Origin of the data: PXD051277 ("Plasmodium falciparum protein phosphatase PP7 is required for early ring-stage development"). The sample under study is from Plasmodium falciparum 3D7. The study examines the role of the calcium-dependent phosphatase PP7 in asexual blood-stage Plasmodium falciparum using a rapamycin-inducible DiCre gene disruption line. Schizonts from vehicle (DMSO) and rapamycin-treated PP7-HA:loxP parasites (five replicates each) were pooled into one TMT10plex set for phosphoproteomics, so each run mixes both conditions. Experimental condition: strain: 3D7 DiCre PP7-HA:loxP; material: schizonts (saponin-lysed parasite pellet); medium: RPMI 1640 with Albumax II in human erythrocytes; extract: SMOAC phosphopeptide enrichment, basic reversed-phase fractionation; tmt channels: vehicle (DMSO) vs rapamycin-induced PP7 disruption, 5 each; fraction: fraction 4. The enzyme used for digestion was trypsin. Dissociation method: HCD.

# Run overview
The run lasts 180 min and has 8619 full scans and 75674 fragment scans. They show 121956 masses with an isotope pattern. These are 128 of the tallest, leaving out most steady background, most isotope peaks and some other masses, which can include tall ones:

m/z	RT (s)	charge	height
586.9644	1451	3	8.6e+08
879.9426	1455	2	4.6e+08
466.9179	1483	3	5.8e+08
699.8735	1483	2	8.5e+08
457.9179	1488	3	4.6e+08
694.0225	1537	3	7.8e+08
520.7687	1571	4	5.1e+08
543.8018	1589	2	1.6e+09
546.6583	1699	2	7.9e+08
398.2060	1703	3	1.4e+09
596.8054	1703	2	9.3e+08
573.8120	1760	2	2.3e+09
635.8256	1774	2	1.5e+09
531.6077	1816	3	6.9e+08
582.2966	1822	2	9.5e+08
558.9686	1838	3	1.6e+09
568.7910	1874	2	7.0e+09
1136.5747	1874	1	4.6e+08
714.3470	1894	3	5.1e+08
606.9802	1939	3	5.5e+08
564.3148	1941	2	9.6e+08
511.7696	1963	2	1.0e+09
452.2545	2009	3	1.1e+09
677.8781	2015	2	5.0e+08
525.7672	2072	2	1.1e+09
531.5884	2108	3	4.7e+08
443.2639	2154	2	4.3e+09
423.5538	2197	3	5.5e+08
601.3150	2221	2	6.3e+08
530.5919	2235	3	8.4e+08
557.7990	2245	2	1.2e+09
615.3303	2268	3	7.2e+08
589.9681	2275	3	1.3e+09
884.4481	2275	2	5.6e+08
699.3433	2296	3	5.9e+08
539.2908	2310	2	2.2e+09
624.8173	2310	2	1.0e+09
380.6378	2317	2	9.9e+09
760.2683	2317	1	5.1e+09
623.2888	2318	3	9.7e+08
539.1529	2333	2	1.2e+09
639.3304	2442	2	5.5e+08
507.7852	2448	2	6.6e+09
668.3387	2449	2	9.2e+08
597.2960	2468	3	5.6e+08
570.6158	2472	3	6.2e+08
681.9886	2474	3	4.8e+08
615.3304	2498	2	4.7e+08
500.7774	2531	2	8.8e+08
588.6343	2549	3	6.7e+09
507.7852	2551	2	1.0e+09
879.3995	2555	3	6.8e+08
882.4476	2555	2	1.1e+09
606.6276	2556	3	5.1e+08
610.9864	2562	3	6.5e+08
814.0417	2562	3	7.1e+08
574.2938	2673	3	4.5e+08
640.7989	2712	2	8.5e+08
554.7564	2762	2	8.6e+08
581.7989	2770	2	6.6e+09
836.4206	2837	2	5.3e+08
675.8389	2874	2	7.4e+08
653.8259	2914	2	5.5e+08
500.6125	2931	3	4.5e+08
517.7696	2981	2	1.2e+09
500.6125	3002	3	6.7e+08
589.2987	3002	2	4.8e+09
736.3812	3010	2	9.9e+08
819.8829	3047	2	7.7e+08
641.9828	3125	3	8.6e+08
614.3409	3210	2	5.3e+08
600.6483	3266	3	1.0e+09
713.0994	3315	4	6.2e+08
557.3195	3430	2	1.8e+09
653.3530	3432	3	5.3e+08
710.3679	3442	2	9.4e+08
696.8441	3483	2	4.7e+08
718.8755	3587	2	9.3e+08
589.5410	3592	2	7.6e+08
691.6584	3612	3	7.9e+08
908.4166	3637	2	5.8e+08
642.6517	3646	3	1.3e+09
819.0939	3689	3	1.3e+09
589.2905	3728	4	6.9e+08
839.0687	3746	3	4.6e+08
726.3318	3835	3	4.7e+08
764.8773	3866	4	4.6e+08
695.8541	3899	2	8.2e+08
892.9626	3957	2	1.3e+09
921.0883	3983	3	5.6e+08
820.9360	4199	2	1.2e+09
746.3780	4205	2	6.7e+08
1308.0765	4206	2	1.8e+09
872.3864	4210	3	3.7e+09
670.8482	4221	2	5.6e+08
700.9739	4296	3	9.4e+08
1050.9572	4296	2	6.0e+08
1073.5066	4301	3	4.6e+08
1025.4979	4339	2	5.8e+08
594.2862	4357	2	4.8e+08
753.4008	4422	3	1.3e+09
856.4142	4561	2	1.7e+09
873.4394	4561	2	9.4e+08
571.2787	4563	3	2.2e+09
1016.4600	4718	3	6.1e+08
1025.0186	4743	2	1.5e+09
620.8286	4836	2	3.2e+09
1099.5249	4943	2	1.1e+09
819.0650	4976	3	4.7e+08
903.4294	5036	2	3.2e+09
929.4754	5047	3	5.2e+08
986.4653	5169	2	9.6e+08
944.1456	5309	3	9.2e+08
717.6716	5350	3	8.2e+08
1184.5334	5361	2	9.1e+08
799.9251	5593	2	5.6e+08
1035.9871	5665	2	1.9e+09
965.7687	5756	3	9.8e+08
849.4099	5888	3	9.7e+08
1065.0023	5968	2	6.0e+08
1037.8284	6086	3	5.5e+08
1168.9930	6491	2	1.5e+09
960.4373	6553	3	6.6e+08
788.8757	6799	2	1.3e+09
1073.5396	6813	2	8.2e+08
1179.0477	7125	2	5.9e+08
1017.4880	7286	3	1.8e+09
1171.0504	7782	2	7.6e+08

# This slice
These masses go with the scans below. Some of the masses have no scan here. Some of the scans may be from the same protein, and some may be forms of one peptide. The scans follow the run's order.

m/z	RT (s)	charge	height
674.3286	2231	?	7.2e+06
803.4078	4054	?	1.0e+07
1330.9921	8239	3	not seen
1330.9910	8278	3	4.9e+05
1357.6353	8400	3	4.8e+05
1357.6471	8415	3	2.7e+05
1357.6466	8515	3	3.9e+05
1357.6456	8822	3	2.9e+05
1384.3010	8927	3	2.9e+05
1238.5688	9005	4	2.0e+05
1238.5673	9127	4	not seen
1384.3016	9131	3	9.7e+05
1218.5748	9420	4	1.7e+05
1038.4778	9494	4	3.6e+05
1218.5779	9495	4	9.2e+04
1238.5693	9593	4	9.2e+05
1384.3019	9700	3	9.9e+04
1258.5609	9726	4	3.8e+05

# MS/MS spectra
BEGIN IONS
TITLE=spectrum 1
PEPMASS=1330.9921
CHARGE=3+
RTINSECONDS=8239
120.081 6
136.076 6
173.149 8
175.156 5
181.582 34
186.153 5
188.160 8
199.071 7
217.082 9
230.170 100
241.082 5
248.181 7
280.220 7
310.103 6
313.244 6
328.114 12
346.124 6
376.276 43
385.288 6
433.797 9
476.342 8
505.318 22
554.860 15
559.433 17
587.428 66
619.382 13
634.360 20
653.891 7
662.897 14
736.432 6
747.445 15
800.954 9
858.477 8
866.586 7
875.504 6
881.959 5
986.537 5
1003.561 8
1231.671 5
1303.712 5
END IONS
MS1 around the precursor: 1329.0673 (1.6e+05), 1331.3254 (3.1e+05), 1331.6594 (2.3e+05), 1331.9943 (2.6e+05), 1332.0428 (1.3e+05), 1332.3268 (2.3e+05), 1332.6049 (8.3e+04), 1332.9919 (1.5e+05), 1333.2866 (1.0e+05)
Peak assignments: 376.276 = y1+, 505.318 = y2+, 634.360 = y3+, 747.445 = y4+, 875.504 = y5+, 1003.561 = y6+, 1231.671 = y8+, 587.428 = b1+, 858.477 = y5-NH3+, 986.537 = y6-NH3+, 866.586 = b4-H3PO4+, 433.797 = b4-H3PO4++, 554.860 = b6-H3PO4++, 619.382 = b7-H3PO4++, 662.897 = b8-H3PO4++, 736.432 = b9-H3PO4++, 800.954 = b10-H3PO4++, 559.433 = a1+, 199.071 = ES-H2O internal, 217.082 = ES internal, 328.114 = EES-H2O internal, 346.124 = EES internal, 120.081 = Imm-F, 230.170 = tag ion
Rank 1: [+229.1629]-K[+229.1629]PLS[+79.9663]IEESFENSEESEESVADIQQLEEK[+229.1629]
Confidence: near certain
Runners-up: none
From: Calmodulin (PF3D7_1246400, Q8I4W8)

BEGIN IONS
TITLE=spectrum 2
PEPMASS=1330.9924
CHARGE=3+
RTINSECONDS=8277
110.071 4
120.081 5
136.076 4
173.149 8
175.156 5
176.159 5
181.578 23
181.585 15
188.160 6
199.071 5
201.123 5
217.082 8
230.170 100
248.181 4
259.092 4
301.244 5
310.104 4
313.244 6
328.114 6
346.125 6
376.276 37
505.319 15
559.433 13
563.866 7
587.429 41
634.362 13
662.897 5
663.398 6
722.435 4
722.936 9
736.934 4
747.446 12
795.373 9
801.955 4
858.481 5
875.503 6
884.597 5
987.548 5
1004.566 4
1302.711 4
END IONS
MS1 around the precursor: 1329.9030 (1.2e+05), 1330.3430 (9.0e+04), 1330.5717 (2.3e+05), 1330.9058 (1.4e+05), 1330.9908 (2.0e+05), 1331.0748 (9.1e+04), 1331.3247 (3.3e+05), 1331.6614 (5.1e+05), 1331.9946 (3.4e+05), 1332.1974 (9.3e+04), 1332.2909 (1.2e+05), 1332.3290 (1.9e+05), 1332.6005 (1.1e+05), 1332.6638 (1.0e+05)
The same precursor as scan 1. A modification may sit on another residue here, which would move the fragments between the two sites. Shared peaks include that scan's b1+, y1+, y2+, y3+, y4+ and y5+.
Peak assignments: 376.276 = y1+, 505.319 = y2+, 634.362 = y3+, 747.446 = y4+, 875.503 = y5+, 1302.711 = y9+, 587.429 = b1+, 884.597 = b4+, 563.866 = b6++, 858.481 = y5-NH3+, 662.897 = b8-H3PO4++, 559.433 = a1+, 328.114 = SEE-H2O internal, 346.125 = SEE internal, 120.081 = Imm-F, 230.170 = tag ion, 663.398 = b8-H3PO4++ isotope
Rank 1: [+229.1629]-K[+229.1629]PLSIEES[+79.9663]FENSEESEESVADIQQLEEK[+229.1629]
Confidence: likely
Runners-up: [+229.1629]-K[+229.1629]PLSIEESFENSEESEES[+79.9663]VADIQQLEEK[+229.1629], long shot; [+229.1629]-K[+229.1629]PLSIEESFENS[+79.9663]EESEESVADIQQLEEK[+229.1629], long shot; [+229.1629]-K[+229.1629]PLSIEESFENSEES[+79.9663]EESVADIQQLEEK[+229.1629], long shot
Too few site-determining ions to place the modification firmly.
From: Calmodulin (PF3D7_1246400, Q8I4W8)

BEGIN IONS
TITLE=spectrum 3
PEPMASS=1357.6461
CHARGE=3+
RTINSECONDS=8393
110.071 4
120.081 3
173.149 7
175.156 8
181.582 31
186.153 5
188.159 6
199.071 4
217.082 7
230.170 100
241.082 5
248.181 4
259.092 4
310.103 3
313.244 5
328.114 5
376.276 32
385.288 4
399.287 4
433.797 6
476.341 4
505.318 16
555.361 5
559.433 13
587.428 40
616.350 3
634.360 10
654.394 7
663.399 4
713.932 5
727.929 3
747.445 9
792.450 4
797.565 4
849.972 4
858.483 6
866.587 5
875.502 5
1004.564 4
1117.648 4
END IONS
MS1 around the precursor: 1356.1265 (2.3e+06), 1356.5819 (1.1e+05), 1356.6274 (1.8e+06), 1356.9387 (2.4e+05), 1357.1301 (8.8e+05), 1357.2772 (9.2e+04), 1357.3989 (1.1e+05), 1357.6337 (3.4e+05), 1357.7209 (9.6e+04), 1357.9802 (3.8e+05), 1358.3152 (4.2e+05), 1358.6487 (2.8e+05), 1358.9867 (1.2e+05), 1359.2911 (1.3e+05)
Peak assignments: 376.276 = y1+, 505.318 = y2+, 634.360 = y3+, 747.445 = y4+, 875.502 = y5+, 587.428 = b1+, 797.565 = b3+, 399.287 = b3++, 616.350 = y3-H2O+, 858.483 = y5-NH3+, 866.587 = b4-H3PO4+, 433.797 = b4-H3PO4++, 559.433 = a1+, 120.081 = Imm-F, 230.170 = tag ion
Rank 1: [+229.1629]-K[+229.1629]PLS[+79.9663]IEESFENSEESEES[+79.9663]VADIQQLEEK[+229.1629]
Confidence: long shot
Runners-up: [+229.1629]-K[+229.1629]PLS[+79.9663]IEESFENS[+79.9663]EESEESVADIQQLEEK[+229.1629], long shot; [+229.1629]-K[+229.1629]PLS[+79.9663]IEESFENSEES[+79.9663]EESVADIQQLEEK[+229.1629], long shot; [+229.1629]-K[+229.1629]PLS[+79.9663]IEES[+79.9663]FENSEESEESVADIQQLEEK[+229.1629], long shot
Too few site-determining ions to place the modification firmly.
From: Calmodulin (PF3D7_1246400, Q8I4W8), if the peptide is right

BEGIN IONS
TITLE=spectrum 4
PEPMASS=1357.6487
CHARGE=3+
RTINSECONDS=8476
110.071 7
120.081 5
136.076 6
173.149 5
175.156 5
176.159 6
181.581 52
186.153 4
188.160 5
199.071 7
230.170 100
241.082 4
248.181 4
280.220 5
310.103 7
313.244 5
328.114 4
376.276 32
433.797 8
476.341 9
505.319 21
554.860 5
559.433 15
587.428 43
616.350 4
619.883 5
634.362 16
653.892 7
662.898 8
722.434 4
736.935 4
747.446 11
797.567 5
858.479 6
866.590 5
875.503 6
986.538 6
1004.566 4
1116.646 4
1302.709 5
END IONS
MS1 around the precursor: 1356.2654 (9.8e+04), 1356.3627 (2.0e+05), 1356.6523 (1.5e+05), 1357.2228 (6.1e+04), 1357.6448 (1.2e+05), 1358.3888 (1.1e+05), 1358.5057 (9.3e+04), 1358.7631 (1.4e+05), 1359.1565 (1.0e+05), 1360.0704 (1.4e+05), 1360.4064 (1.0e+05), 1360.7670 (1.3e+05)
Peak assignments: 376.276 = y1+, 505.319 = y2+, 634.362 = y3+, 747.446 = y4+, 875.503 = y5+, 1116.646 = y7+, 1302.709 = y9+, 587.428 = b1+, 797.567 = b3+, 616.350 = y3-H2O+, 858.479 = y5-NH3+, 986.538 = y6-NH3+, 866.590 = b4-H3PO4+, 433.797 = b4-H3PO4++, 554.860 = b6-H3PO4++, 662.898 = b8-H3PO4++, 559.433 = a1+, 120.081 = Imm-F, 230.170 = tag ion
Rank 1: [+229.1629]-K[+229.1629]PLS[+79.9663]IEESFENS[+79.9663]EESEESVADIQQLEEK[+229.1629]
Confidence: long shot
Runners-up: [+229.1629]-K[+229.1629]PLS[+79.9663]IEESFENSEESEES[+79.9663]VADIQQLEEK[+229.1629], long shot; [+229.1629]-K[+229.1629]PLS[+79.9663]IEESFENSEES[+79.9663]EESVADIQQLEEK[+229.1629], long shot
Too few site-determining ions to place the modification firmly.
From: Calmodulin (PF3D7_1246400, Q8I4W8)

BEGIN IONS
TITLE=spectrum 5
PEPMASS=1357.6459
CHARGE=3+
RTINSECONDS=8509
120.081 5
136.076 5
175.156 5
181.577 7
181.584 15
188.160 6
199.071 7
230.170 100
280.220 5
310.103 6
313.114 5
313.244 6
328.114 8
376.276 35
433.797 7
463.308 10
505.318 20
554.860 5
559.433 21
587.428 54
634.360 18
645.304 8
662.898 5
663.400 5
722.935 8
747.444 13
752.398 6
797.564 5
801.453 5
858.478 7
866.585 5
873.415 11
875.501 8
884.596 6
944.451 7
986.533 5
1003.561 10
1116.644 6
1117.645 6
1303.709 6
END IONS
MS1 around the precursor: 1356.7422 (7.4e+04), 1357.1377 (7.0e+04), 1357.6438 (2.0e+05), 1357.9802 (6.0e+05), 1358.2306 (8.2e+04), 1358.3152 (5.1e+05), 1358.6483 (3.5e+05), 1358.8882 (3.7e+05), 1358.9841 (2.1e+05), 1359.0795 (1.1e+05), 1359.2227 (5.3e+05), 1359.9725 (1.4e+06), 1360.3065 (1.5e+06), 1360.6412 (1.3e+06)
Peak assignments: 376.276 = y1+, 505.318 = y2+, 634.360 = y3+, 747.444 = y4+, 875.501 = y5+, 1003.561 = y6+, 1116.644 = y7+, 587.428 = b1+, 797.564 = b3+, 858.478 = y5-NH3+, 986.533 = y6-NH3+, 866.585 = b4-H3PO4+, 433.797 = b4-H3PO4++, 554.860 = b6-H3PO4++, 662.898 = b8-H3PO4++, 559.433 = a1+, 120.081 = Imm-F, 230.170 = tag ion, 663.400 = b8-H3PO4++ isotope, 1117.645 = y7+ isotope
Rank 1: [+229.1629]-K[+229.1629]PLS[+79.9663]IEESFENSEESEES[+79.9663]VADIQQLEEK[+229.1629]
Confidence: long shot
Runners-up: [+229.1629]-K[+229.1629]PLS[+79.9663]IEESFENS[+79.9663]EESEESVADIQQLEEK[+229.1629], long shot; [+229.1629]-K[+229.1629]PLS[+79.9663]IEESFENSEES[+79.9663]EESVADIQQLEEK[+229.1629], long shot
Too few site-determining ions to place the modification firmly.
From: Calmodulin (PF3D7_1246400, Q8I4W8), if the peptide is right

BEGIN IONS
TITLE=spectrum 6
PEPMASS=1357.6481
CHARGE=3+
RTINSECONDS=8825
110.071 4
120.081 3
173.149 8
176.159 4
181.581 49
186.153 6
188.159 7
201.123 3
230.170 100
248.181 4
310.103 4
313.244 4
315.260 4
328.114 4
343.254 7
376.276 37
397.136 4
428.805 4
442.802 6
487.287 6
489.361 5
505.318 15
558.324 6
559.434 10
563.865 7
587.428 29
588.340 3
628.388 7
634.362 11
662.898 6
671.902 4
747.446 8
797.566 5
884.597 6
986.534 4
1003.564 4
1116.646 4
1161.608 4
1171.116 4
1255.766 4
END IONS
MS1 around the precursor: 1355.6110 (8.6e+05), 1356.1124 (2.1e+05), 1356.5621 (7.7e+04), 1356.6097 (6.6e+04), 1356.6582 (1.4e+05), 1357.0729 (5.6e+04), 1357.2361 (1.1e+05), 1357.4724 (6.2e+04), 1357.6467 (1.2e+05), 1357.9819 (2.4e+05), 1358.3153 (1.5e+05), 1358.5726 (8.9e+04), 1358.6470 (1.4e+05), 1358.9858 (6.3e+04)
Peak assignments: 376.276 = y1+, 505.318 = y2+, 634.362 = y3+, 747.446 = y4+, 1003.564 = y6+, 1116.646 = y7+, 587.428 = b1+, 797.566 = b3+, 884.597 = b4+, 442.802 = b4++, 563.865 = b6++, 1255.766 = b7+, 628.388 = b7++, 671.902 = b8++, 986.534 = y6-NH3+, 662.898 = b8-H2O++, 559.434 = a1+, 201.123 = LS internal, 120.081 = Imm-F, 230.170 = tag ion
Rank 1: [+229.1629]-K[+229.1629]PLSIEESFENS[+79.9663]EESEES[+79.9663]VADIQQLEEK[+229.1629]
Confidence: long shot
Runners-up: [+229.1629]-K[+229.1629]PLSIEES[+79.9663]FENSEESEES[+79.9663]VADIQQLEEK[+229.1629], long shot; [+229.1629]-K[+229.1629]PLSIEESFENSEES[+79.9663]EES[+79.9663]VADIQQLEEK[+229.1629], long shot; [+229.1629]-K[+229.1629]PLSIEES[+79.9663]FENS[+79.9663]EESEESVADIQQLEEK[+229.1629], long shot
Too few site-determining ions to place the modification firmly.
From: Calmodulin (PF3D7_1246400, Q8I4W8), if the peptide is right

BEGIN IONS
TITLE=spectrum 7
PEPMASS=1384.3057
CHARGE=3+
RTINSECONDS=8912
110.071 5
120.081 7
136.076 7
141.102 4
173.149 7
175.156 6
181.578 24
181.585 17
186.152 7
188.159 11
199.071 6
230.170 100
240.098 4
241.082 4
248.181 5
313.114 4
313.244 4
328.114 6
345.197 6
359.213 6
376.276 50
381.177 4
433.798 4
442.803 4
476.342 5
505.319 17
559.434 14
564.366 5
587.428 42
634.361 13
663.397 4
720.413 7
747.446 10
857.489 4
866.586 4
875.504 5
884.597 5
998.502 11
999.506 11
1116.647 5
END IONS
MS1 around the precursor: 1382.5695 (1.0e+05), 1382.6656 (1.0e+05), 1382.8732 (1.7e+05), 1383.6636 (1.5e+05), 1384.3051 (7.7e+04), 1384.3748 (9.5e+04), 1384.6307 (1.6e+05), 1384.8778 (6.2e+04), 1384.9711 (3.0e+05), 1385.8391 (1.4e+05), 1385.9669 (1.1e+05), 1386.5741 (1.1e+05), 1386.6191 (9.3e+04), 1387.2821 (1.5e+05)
Peak assignments: 376.276 = y1+, 505.319 = y2+, 634.361 = y3+, 747.446 = y4+, 875.504 = y5+, 1116.647 = y7+, 587.428 = b1+, 884.597 = b4+, 442.803 = b4++, 857.489 = y5-H2O+, 866.586 = b4-H2O+, 433.798 = b4-H2O++, 559.434 = a1+, 120.081 = Imm-F, 230.170 = tag ion
Rank 1: [+229.1629]-K[+229.1629]PLSIEES[+79.9663]FENS[+79.9663]EESEES[+79.9663]VADIQQLEEK[+229.1629]
Confidence: long shot
Runners-up: [+229.1629]-K[+229.1629]PLSIEES[+79.9663]FENSEES[+79.9663]EES[+79.9663]VADIQQLEEK[+229.1629], long shot; [+229.1629]-K[+229.1629]PLSIEES[+79.9663]FENS[+79.9663]EES[+79.9663]EESVADIQQLEEK[+229.1629], long shot; [+229.1629]-K[+229.1629]PLSIEESFENS[+79.9663]EES[+79.9663]EES[+79.9663]VADIQQLEEK[+229.1629], long shot
Too few site-determining ions to place the modification firmly.
From: Calmodulin (PF3D7_1246400, Q8I4W8), if the peptide is right

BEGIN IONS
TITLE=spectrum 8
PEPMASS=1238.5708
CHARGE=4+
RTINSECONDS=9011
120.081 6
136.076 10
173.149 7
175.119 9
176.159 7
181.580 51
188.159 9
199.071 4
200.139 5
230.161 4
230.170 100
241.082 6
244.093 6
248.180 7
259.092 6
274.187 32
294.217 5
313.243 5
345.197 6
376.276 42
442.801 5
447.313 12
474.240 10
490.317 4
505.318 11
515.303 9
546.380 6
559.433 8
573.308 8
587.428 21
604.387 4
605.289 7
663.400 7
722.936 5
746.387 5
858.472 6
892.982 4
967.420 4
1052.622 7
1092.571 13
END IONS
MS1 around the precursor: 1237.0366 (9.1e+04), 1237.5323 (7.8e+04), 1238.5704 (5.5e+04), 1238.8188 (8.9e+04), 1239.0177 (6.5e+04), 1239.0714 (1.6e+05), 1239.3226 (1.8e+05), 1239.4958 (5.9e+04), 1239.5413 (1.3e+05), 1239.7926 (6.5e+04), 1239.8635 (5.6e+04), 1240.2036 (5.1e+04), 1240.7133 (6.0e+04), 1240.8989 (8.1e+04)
Peak assignments: nothing assigned
Rank 1: no reliable match

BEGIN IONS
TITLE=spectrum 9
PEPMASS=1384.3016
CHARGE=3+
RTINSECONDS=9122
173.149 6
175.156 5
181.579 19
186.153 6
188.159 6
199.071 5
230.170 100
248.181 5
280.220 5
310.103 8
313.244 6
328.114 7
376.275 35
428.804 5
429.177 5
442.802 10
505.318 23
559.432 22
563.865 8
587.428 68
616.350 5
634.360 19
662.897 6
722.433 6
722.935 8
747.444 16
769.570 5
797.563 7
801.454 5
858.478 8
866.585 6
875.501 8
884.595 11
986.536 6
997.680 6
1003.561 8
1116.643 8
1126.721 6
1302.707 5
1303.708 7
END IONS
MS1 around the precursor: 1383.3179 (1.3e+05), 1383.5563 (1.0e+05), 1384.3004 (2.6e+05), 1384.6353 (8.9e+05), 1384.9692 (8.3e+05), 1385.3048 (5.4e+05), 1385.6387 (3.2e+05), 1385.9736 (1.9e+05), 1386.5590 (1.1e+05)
Peak assignments: 376.275 = y1+, 505.318 = y2+, 634.360 = y3+, 747.444 = y4+, 875.501 = y5+, 1003.561 = y6+, 1116.643 = y7+, 1302.707 = y9+, 587.428 = b1+, 797.563 = b3+, 884.595 = b4+, 442.802 = b4++, 997.680 = b5+, 1126.721 = b6+, 563.865 = b6++, 616.350 = y3-H2O+, 858.478 = y5-NH3+, 986.536 = y6-NH3+, 866.585 = b4-H2O+, 662.897 = b8-H3PO4++, 559.432 = a1+, 769.570 = a3+, 230.170 = tag ion, 1303.708 = y9+ isotope
Rank 1: [+229.1629]-K[+229.1629]PLSIEES[+79.9663]FENS[+79.9663]EESEES[+79.9663]VADIQQLEEK[+229.1629]
Confidence: long shot
Runners-up: [+229.1629]-K[+229.1629]PLSIEES[+79.9663]FENSEES[+79.9663]EES[+79.9663]VADIQQLEEK[+229.1629], long shot; [+229.1629]-K[+229.1629]PLSIEES[+79.9663]FENS[+79.9663]EES[+79.9663]EESVADIQQLEEK[+229.1629], long shot
Too few site-determining ions to place the modification firmly.
From: Calmodulin (PF3D7_1246400, Q8I4W8)

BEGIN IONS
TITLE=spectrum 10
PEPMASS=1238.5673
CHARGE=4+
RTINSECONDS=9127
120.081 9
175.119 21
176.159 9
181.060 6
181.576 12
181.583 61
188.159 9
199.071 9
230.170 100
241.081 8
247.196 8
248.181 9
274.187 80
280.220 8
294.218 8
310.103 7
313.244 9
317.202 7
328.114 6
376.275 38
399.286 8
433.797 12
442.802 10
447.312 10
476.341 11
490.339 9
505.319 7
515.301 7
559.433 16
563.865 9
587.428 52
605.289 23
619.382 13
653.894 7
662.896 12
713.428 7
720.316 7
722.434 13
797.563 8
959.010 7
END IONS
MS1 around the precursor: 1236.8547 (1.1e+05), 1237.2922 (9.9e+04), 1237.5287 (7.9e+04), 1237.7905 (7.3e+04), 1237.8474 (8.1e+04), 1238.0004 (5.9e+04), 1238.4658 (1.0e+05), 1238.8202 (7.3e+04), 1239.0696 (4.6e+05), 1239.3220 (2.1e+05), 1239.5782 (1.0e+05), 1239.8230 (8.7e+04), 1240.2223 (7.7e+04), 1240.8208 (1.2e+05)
Peak assignments: 175.119 = y1+, 274.187 = y2+, 605.289 = y5+, 720.316 = y6+, 959.010 = y14++, 587.428 = b1+, 294.218 = b1++, 797.563 = b3+, 399.286 = b3++, 433.797 = b4-H3PO4++, 490.339 = b5-H3PO4++, 619.382 = b7-H3PO4++, 662.896 = b8-H3PO4++, 559.433 = a1+, 120.081 = Imm-F, 230.170 = tag ion
Rank 1: [+229.1629]-K[+229.1629]PLS[+79.9663]IEESFENS[+79.9663]EESEES[+79.9663]VADIQQLEEK[+229.1629]VDESDVR
Confidence: long shot
Runners-up: [+229.1629]-K[+229.1629]PLS[+79.9663]IEESFENSEES[+79.9663]EES[+79.9663]VADIQQLEEK[+229.1629]VDESDVR, long shot; [+229.1629]-K[+229.1629]PLS[+79.9663]IEESFENS[+79.9663]EES[+79.9663]EESVADIQQLEEK[+229.1629]VDESDVR, long shot
Too few site-determining ions to place the modification firmly.
From: Calmodulin (PF3D7_1246400, Q8I4W8), if the peptide is right

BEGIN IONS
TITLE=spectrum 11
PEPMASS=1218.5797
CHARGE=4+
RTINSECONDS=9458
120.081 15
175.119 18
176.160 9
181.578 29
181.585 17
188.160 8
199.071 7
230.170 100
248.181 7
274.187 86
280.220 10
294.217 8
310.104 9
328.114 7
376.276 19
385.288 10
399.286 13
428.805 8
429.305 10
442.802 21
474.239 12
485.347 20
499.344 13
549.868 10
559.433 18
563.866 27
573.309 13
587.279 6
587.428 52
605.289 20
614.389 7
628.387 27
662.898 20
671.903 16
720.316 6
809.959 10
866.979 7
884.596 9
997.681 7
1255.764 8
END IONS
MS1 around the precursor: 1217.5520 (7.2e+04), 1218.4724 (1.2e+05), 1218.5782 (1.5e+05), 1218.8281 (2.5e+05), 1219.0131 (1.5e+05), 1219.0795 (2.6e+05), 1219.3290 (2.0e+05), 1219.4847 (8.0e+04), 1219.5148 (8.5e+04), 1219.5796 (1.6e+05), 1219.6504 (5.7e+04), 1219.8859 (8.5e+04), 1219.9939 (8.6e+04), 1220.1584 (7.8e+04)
Peak assignments: 175.119 = y1+, 274.187 = y2+, 605.289 = y5+, 720.316 = y6+, 587.428 = b1+, 294.217 = b1++, 399.286 = b3++, 884.596 = b4+, 442.802 = b4++, 997.681 = b5+, 499.344 = b5++, 563.866 = b6++, 1255.764 = b7+, 628.387 = b7++, 671.903 = b8++, 809.959 = b10++, 866.979 = b11++, 587.279 = y5-H2O+, 662.898 = b8-H2O++, 559.433 = a1+, 120.081 = Imm-F, 230.170 = tag ion
Rank 1: [+229.1629]-K[+229.1629]PLSIEESFENSEES[+79.9663]EES[+79.9663]VADIQQLEEK[+229.1629]VDESDVR
Confidence: toss-up
Runners-up: [+229.1629]-K[+229.1629]PLSIEESFENS[+79.9663]EESEES[+79.9663]VADIQQLEEK[+229.1629]VDESDVR, long shot; [+229.1629]-K[+229.1629]PLSIEESFENS[+79.9663]EES[+79.9663]EESVADIQQLEEK[+229.1629]VDESDVR, long shot
Too few site-determining ions to place the modification firmly.
From: Calmodulin (PF3D7_1246400, Q8I4W8)

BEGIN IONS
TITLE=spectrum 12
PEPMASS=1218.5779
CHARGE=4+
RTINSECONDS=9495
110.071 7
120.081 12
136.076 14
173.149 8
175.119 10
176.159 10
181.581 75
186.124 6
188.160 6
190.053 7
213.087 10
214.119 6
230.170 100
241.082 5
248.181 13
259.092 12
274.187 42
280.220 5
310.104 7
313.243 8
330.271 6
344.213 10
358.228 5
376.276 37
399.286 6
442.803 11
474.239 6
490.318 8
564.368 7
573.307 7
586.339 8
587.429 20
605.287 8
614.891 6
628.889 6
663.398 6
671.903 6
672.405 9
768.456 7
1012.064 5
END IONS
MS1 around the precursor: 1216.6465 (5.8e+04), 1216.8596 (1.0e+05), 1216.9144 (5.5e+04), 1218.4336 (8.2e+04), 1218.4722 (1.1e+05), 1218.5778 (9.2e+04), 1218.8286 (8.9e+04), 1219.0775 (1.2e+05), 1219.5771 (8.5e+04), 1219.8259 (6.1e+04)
Peak assignments: 175.119 = y1+, 274.187 = y2+, 605.287 = y5+, 587.429 = b1+, 399.286 = b3++, 442.803 = b4++, 671.903 = b8++, 120.081 = Imm-F, 230.170 = tag ion, 672.405 = b8++ isotope
Rank 1: [+229.1629]-K[+229.1629]PLSIEESFENS[+79.9663]EESEES[+79.9663]VADIQQLEEK[+229.1629]VDESDVR
Confidence: long shot
Runners-up: [+229.1629]-K[+229.1629]PLSIEESFENS[+79.9663]EES[+79.9663]EESVADIQQLEEK[+229.1629]VDESDVR, long shot; [+229.1629]-K[+229.1629]PLSIEESFENSEES[+79.9663]EES[+79.9663]VADIQQLEEK[+229.1629]VDESDVR, long shot
Too few site-determining ions to place the modification firmly.
From: Calmodulin (PF3D7_1246400, Q8I4W8), if the peptide is right

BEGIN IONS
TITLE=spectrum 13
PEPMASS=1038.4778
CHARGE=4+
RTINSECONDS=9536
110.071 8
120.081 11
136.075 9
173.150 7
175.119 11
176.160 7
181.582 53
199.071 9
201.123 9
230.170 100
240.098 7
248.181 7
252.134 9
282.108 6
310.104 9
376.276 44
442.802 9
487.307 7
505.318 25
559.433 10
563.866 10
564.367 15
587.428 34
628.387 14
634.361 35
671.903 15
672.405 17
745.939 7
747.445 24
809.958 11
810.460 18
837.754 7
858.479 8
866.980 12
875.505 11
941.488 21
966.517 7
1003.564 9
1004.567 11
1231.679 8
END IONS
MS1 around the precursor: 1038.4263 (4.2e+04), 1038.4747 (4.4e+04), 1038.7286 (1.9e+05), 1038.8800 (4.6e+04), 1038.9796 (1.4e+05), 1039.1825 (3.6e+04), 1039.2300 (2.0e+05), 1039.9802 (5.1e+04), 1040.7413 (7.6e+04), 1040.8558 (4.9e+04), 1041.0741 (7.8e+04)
Compared with scan 1, the neutral mass is about 159.93 Da heavier. The peaks in common include that scan's b1+, y1+, y2+, y3+, y4+, y5+, y6+ and y8+.
Peak assignments: 376.276 = y1+, 505.318 = y2+, 634.361 = y3+, 747.445 = y4+, 875.505 = y5+, 1003.564 = y6+, 1231.679 = y8+, 587.428 = b1+, 442.802 = b4++, 563.866 = b6++, 628.387 = b7++, 671.903 = b8++, 809.958 = b10++, 866.980 = b11++, 487.307 = y2-H2O+, 858.479 = y5-NH3+, 559.433 = a1+, 201.123 = LS internal, 120.081 = Imm-F, 230.170 = tag ion, 672.405 = b8++ isotope, 810.460 = b10++ isotope, 1004.567 = y6+ isotope
Rank 1: [+229.1629]-K[+229.1629]PLSIEESFENS[+79.9663]EES[+79.9663]EES[+79.9663]VADIQQLEEK[+229.1629]
Confidence: likely
Runners-up: none
From: Calmodulin (PF3D7_1246400, Q8I4W8), if the peptide is right

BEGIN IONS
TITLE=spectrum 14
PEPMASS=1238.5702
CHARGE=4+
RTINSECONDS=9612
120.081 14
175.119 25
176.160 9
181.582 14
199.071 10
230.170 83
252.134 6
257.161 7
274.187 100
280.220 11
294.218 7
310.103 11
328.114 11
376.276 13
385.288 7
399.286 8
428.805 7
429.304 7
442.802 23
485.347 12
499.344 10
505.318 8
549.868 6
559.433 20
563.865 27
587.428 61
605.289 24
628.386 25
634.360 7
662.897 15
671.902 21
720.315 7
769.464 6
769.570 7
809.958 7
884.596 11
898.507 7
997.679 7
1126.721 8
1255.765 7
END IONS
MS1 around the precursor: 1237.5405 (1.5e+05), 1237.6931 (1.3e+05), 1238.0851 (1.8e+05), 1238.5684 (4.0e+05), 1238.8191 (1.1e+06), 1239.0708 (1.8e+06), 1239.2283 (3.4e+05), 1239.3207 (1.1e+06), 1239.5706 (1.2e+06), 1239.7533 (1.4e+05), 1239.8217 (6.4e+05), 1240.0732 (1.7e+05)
Peak assignments: 175.119 = y1+, 274.187 = y2+, 605.289 = y5+, 720.315 = y6+, 587.428 = b1+, 294.218 = b1++, 399.286 = b3++, 884.596 = b4+, 442.802 = b4++, 997.679 = b5+, 499.344 = b5++, 1126.721 = b6+, 563.865 = b6++, 1255.765 = b7+, 628.386 = b7++, 671.902 = b8++, 809.958 = b10++, 257.161 = y2-NH3+, 662.897 = b8-H2O++, 559.433 = a1+, 769.570 = a3+, 120.081 = Imm-F, 230.170 = tag ion
Rank 1: [+229.1629]-K[+229.1629]PLSIEESFENS[+79.9663]EES[+79.9663]EES[+79.9663]VADIQQLEEK[+229.1629]VDESDVR
Confidence: toss-up
Runners-up: [+229.1629]-K[+229.1629]PLSIEES[+79.9663]FENS[+79.9663]EESEES[+79.9663]VADIQQLEEK[+229.1629]VDESDVR, long shot; [+229.1629]-K[+229.1629]PLSIEES[+79.9663]FENSEES[+79.9663]EES[+79.9663]VADIQQLEEK[+229.1629]VDESDVR, long shot; [+229.1629]-K[+229.1629]PLSIEES[+79.9663]FENS[+79.9663]EES[+79.9663]EESVADIQQLEEK[+229.1629]VDESDVR, long shot
Too few site-determining ions to place the modification firmly.
From: Calmodulin (PF3D7_1246400, Q8I4W8), if the peptide is right

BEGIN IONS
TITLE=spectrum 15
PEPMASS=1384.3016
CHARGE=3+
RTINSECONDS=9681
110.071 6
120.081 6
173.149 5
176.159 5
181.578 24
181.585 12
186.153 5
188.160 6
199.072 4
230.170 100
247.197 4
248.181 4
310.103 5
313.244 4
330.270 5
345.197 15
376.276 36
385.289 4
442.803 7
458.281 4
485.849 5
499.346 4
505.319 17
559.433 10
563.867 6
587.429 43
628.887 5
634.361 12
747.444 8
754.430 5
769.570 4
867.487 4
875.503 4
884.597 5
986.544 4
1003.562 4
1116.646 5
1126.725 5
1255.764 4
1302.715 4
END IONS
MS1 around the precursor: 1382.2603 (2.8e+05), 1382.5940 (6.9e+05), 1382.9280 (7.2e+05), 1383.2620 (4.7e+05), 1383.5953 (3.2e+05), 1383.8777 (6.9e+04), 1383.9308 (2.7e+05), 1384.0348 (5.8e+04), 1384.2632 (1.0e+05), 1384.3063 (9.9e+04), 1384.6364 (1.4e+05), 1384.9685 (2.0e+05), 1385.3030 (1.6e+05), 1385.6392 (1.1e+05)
Peak assignments: 376.276 = y1+, 505.319 = y2+, 634.361 = y3+, 747.444 = y4+, 875.503 = y5+, 1003.562 = y6+, 1116.646 = y7+, 1302.715 = y9+, 587.429 = b1+, 884.597 = b4+, 442.803 = b4++, 499.346 = b5++, 1126.725 = b6+, 563.867 = b6++, 1255.764 = b7+, 986.544 = y6-NH3+, 559.433 = a1+, 769.570 = a3+, 120.081 = Imm-F, 230.170 = tag ion
Rank 1: [+229.1629]-K[+229.1629]PLSIEES[+79.9663]FENS[+79.9663]EESEES[+79.9663]VADIQQLEEK[+229.1629]
Confidence: long shot
Runners-up: [+229.1629]-K[+229.1629]PLSIEES[+79.9663]FENS[+79.9663]EES[+79.9663]EESVADIQQLEEK[+229.1629], long shot; [+229.1629]-K[+229.1629]PLSIEES[+79.9663]FENSEES[+79.9663]EES[+79.9663]VADIQQLEEK[+229.1629], long shot; [+229.1629]-K[+229.1629]PLSIEESFENS[+79.9663]EES[+79.9663]EES[+79.9663]VADIQQLEEK[+229.1629], long shot
Too few site-determining ions to place the modification firmly.
From: Calmodulin (PF3D7_1246400, Q8I4W8)

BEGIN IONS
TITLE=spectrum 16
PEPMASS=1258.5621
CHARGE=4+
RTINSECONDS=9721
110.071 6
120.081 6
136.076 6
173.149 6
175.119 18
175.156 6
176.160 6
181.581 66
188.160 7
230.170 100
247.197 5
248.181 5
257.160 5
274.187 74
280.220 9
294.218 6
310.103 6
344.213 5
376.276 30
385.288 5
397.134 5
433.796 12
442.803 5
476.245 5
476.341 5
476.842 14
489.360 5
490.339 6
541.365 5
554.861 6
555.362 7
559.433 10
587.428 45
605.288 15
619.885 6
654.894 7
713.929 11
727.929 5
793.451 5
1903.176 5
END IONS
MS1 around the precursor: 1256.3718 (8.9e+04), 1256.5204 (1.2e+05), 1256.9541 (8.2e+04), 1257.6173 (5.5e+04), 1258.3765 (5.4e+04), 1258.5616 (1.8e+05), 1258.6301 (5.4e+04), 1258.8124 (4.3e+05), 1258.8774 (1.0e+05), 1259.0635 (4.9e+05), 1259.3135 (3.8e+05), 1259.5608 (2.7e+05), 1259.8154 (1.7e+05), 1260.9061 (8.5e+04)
Peak assignments: 175.119 = y1+, 274.187 = y2+, 476.245 = y4+, 605.288 = y5+, 587.428 = b1+, 294.218 = b1++, 257.160 = y2-NH3+, 433.796 = b4-H3PO4++, 490.339 = b5-H3PO4++, 554.861 = b6-H3PO4++, 559.433 = a1+, 120.081 = Imm-F, 230.170 = tag ion, 555.362 = b6-H3PO4++ isotope
Rank 1: [+229.1629]-K[+229.1629]PLS[+79.9663]IEES[+79.9663]FENS[+79.9663]EESEES[+79.9663]VADIQQLEEK[+229.1629]VDESDVR
Confidence: long shot
Runners-up: [+229.1629]-K[+229.1629]PLS[+79.9663]IEES[+79.9663]FENSEES[+79.9663]EES[+79.9663]VADIQQLEEK[+229.1629]VDESDVR, long shot; [+229.1629]-K[+229.1629]PLS[+79.9663]IEESFENS[+79.9663]EES[+79.9663]EES[+79.9663]VADIQQLEEK[+229.1629]VDESDVR, long shot; [+229.1629]-K[+229.1629]PLS[+79.9663]IEES[+79.9663]FENS[+79.9663]EES[+79.9663]EESVADIQQLEEK[+229.1629]VDESDVR, long shot
Too few site-determining ions to place the modification firmly.
From: Calmodulin (PF3D7_1246400, Q8I4W8), if the peptide is right

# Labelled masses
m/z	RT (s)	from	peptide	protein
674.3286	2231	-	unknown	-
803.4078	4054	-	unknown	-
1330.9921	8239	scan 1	[+229.1629]-K[+229.1629]PLS[+79.9663]IEESFENSEESEESVADIQQLEEK[+229.1629]	Calmodulin (Q8I4W8)
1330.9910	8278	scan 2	[+229.1629]-K[+229.1629]PLSIEES[+79.9663]FENSEESEESVADIQQLEEK[+229.1629] (site uncertain)	Calmodulin (Q8I4W8)
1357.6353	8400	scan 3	[+229.1629]-K[+229.1629]PLS[+79.9663]IEESFENSEESEES[+79.9663]VADIQQLEEK[+229.1629] (only a guess)	Calmodulin (Q8I4W8), if the peptide is right
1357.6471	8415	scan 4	[+229.1629]-K[+229.1629]PLS[+79.9663]IEESFENS[+79.9663]EESEESVADIQQLEEK[+229.1629] (site uncertain)	Calmodulin (Q8I4W8)
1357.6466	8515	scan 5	[+229.1629]-K[+229.1629]PLS[+79.9663]IEESFENSEESEES[+79.9663]VADIQQLEEK[+229.1629] (only a guess)	Calmodulin (Q8I4W8), if the peptide is right
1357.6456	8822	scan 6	[+229.1629]-K[+229.1629]PLSIEESFENS[+79.9663]EESEES[+79.9663]VADIQQLEEK[+229.1629] (only a guess)	Calmodulin (Q8I4W8), if the peptide is right
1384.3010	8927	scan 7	[+229.1629]-K[+229.1629]PLSIEES[+79.9663]FENS[+79.9663]EESEES[+79.9663]VADIQQLEEK[+229.1629] (only a guess)	Calmodulin (Q8I4W8), if the peptide is right
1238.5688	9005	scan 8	unknown	-
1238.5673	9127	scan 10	[+229.1629]-K[+229.1629]PLS[+79.9663]IEESFENS[+79.9663]EESEES[+79.9663]VADIQQLEEK[+229.1629]VDESDVR (only a guess)	Calmodulin (Q8I4W8), if the peptide is right
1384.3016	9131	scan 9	[+229.1629]-K[+229.1629]PLSIEES[+79.9663]FENS[+79.9663]EESEES[+79.9663]VADIQQLEEK[+229.1629] (site uncertain)	Calmodulin (Q8I4W8)
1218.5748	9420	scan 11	[+229.1629]-K[+229.1629]PLSIEESFENSEES[+79.9663]EES[+79.9663]VADIQQLEEK[+229.1629]VDESDVR (site uncertain)	Calmodulin (Q8I4W8)
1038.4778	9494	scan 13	[+229.1629]-K[+229.1629]PLSIEESFENS[+79.9663]EES[+79.9663]EES[+79.9663]VADIQQLEEK[+229.1629] (uncertain)	Calmodulin (Q8I4W8), if the peptide is right
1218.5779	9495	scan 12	[+229.1629]-K[+229.1629]PLSIEESFENS[+79.9663]EESEES[+79.9663]VADIQQLEEK[+229.1629]VDESDVR (only a guess)	Calmodulin (Q8I4W8), if the peptide is right
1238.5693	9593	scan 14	[+229.1629]-K[+229.1629]PLSIEESFENS[+79.9663]EES[+79.9663]EES[+79.9663]VADIQQLEEK[+229.1629]VDESDVR (only a guess)	Calmodulin (Q8I4W8), if the peptide is right
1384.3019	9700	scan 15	[+229.1629]-K[+229.1629]PLSIEES[+79.9663]FENS[+79.9663]EESEES[+79.9663]VADIQQLEEK[+229.1629] (site uncertain)	Calmodulin (Q8I4W8)
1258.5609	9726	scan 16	[+229.1629]-K[+229.1629]PLS[+79.9663]IEES[+79.9663]FENS[+79.9663]EESEES[+79.9663]VADIQQLEEK[+229.1629]VDESDVR (only a guess)	Calmodulin (Q8I4W8), if the peptide is right

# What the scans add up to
- Scans 1, 2, 4, 9, 11 and 15: 2 peptides of Calmodulin (PF3D7_1246400, Q8I4W8). These scans cover residues 44-78 of its 204 residues. Scans 3, 5, 6, 7, 10, 12, 13, 14 and 16 may belong here too.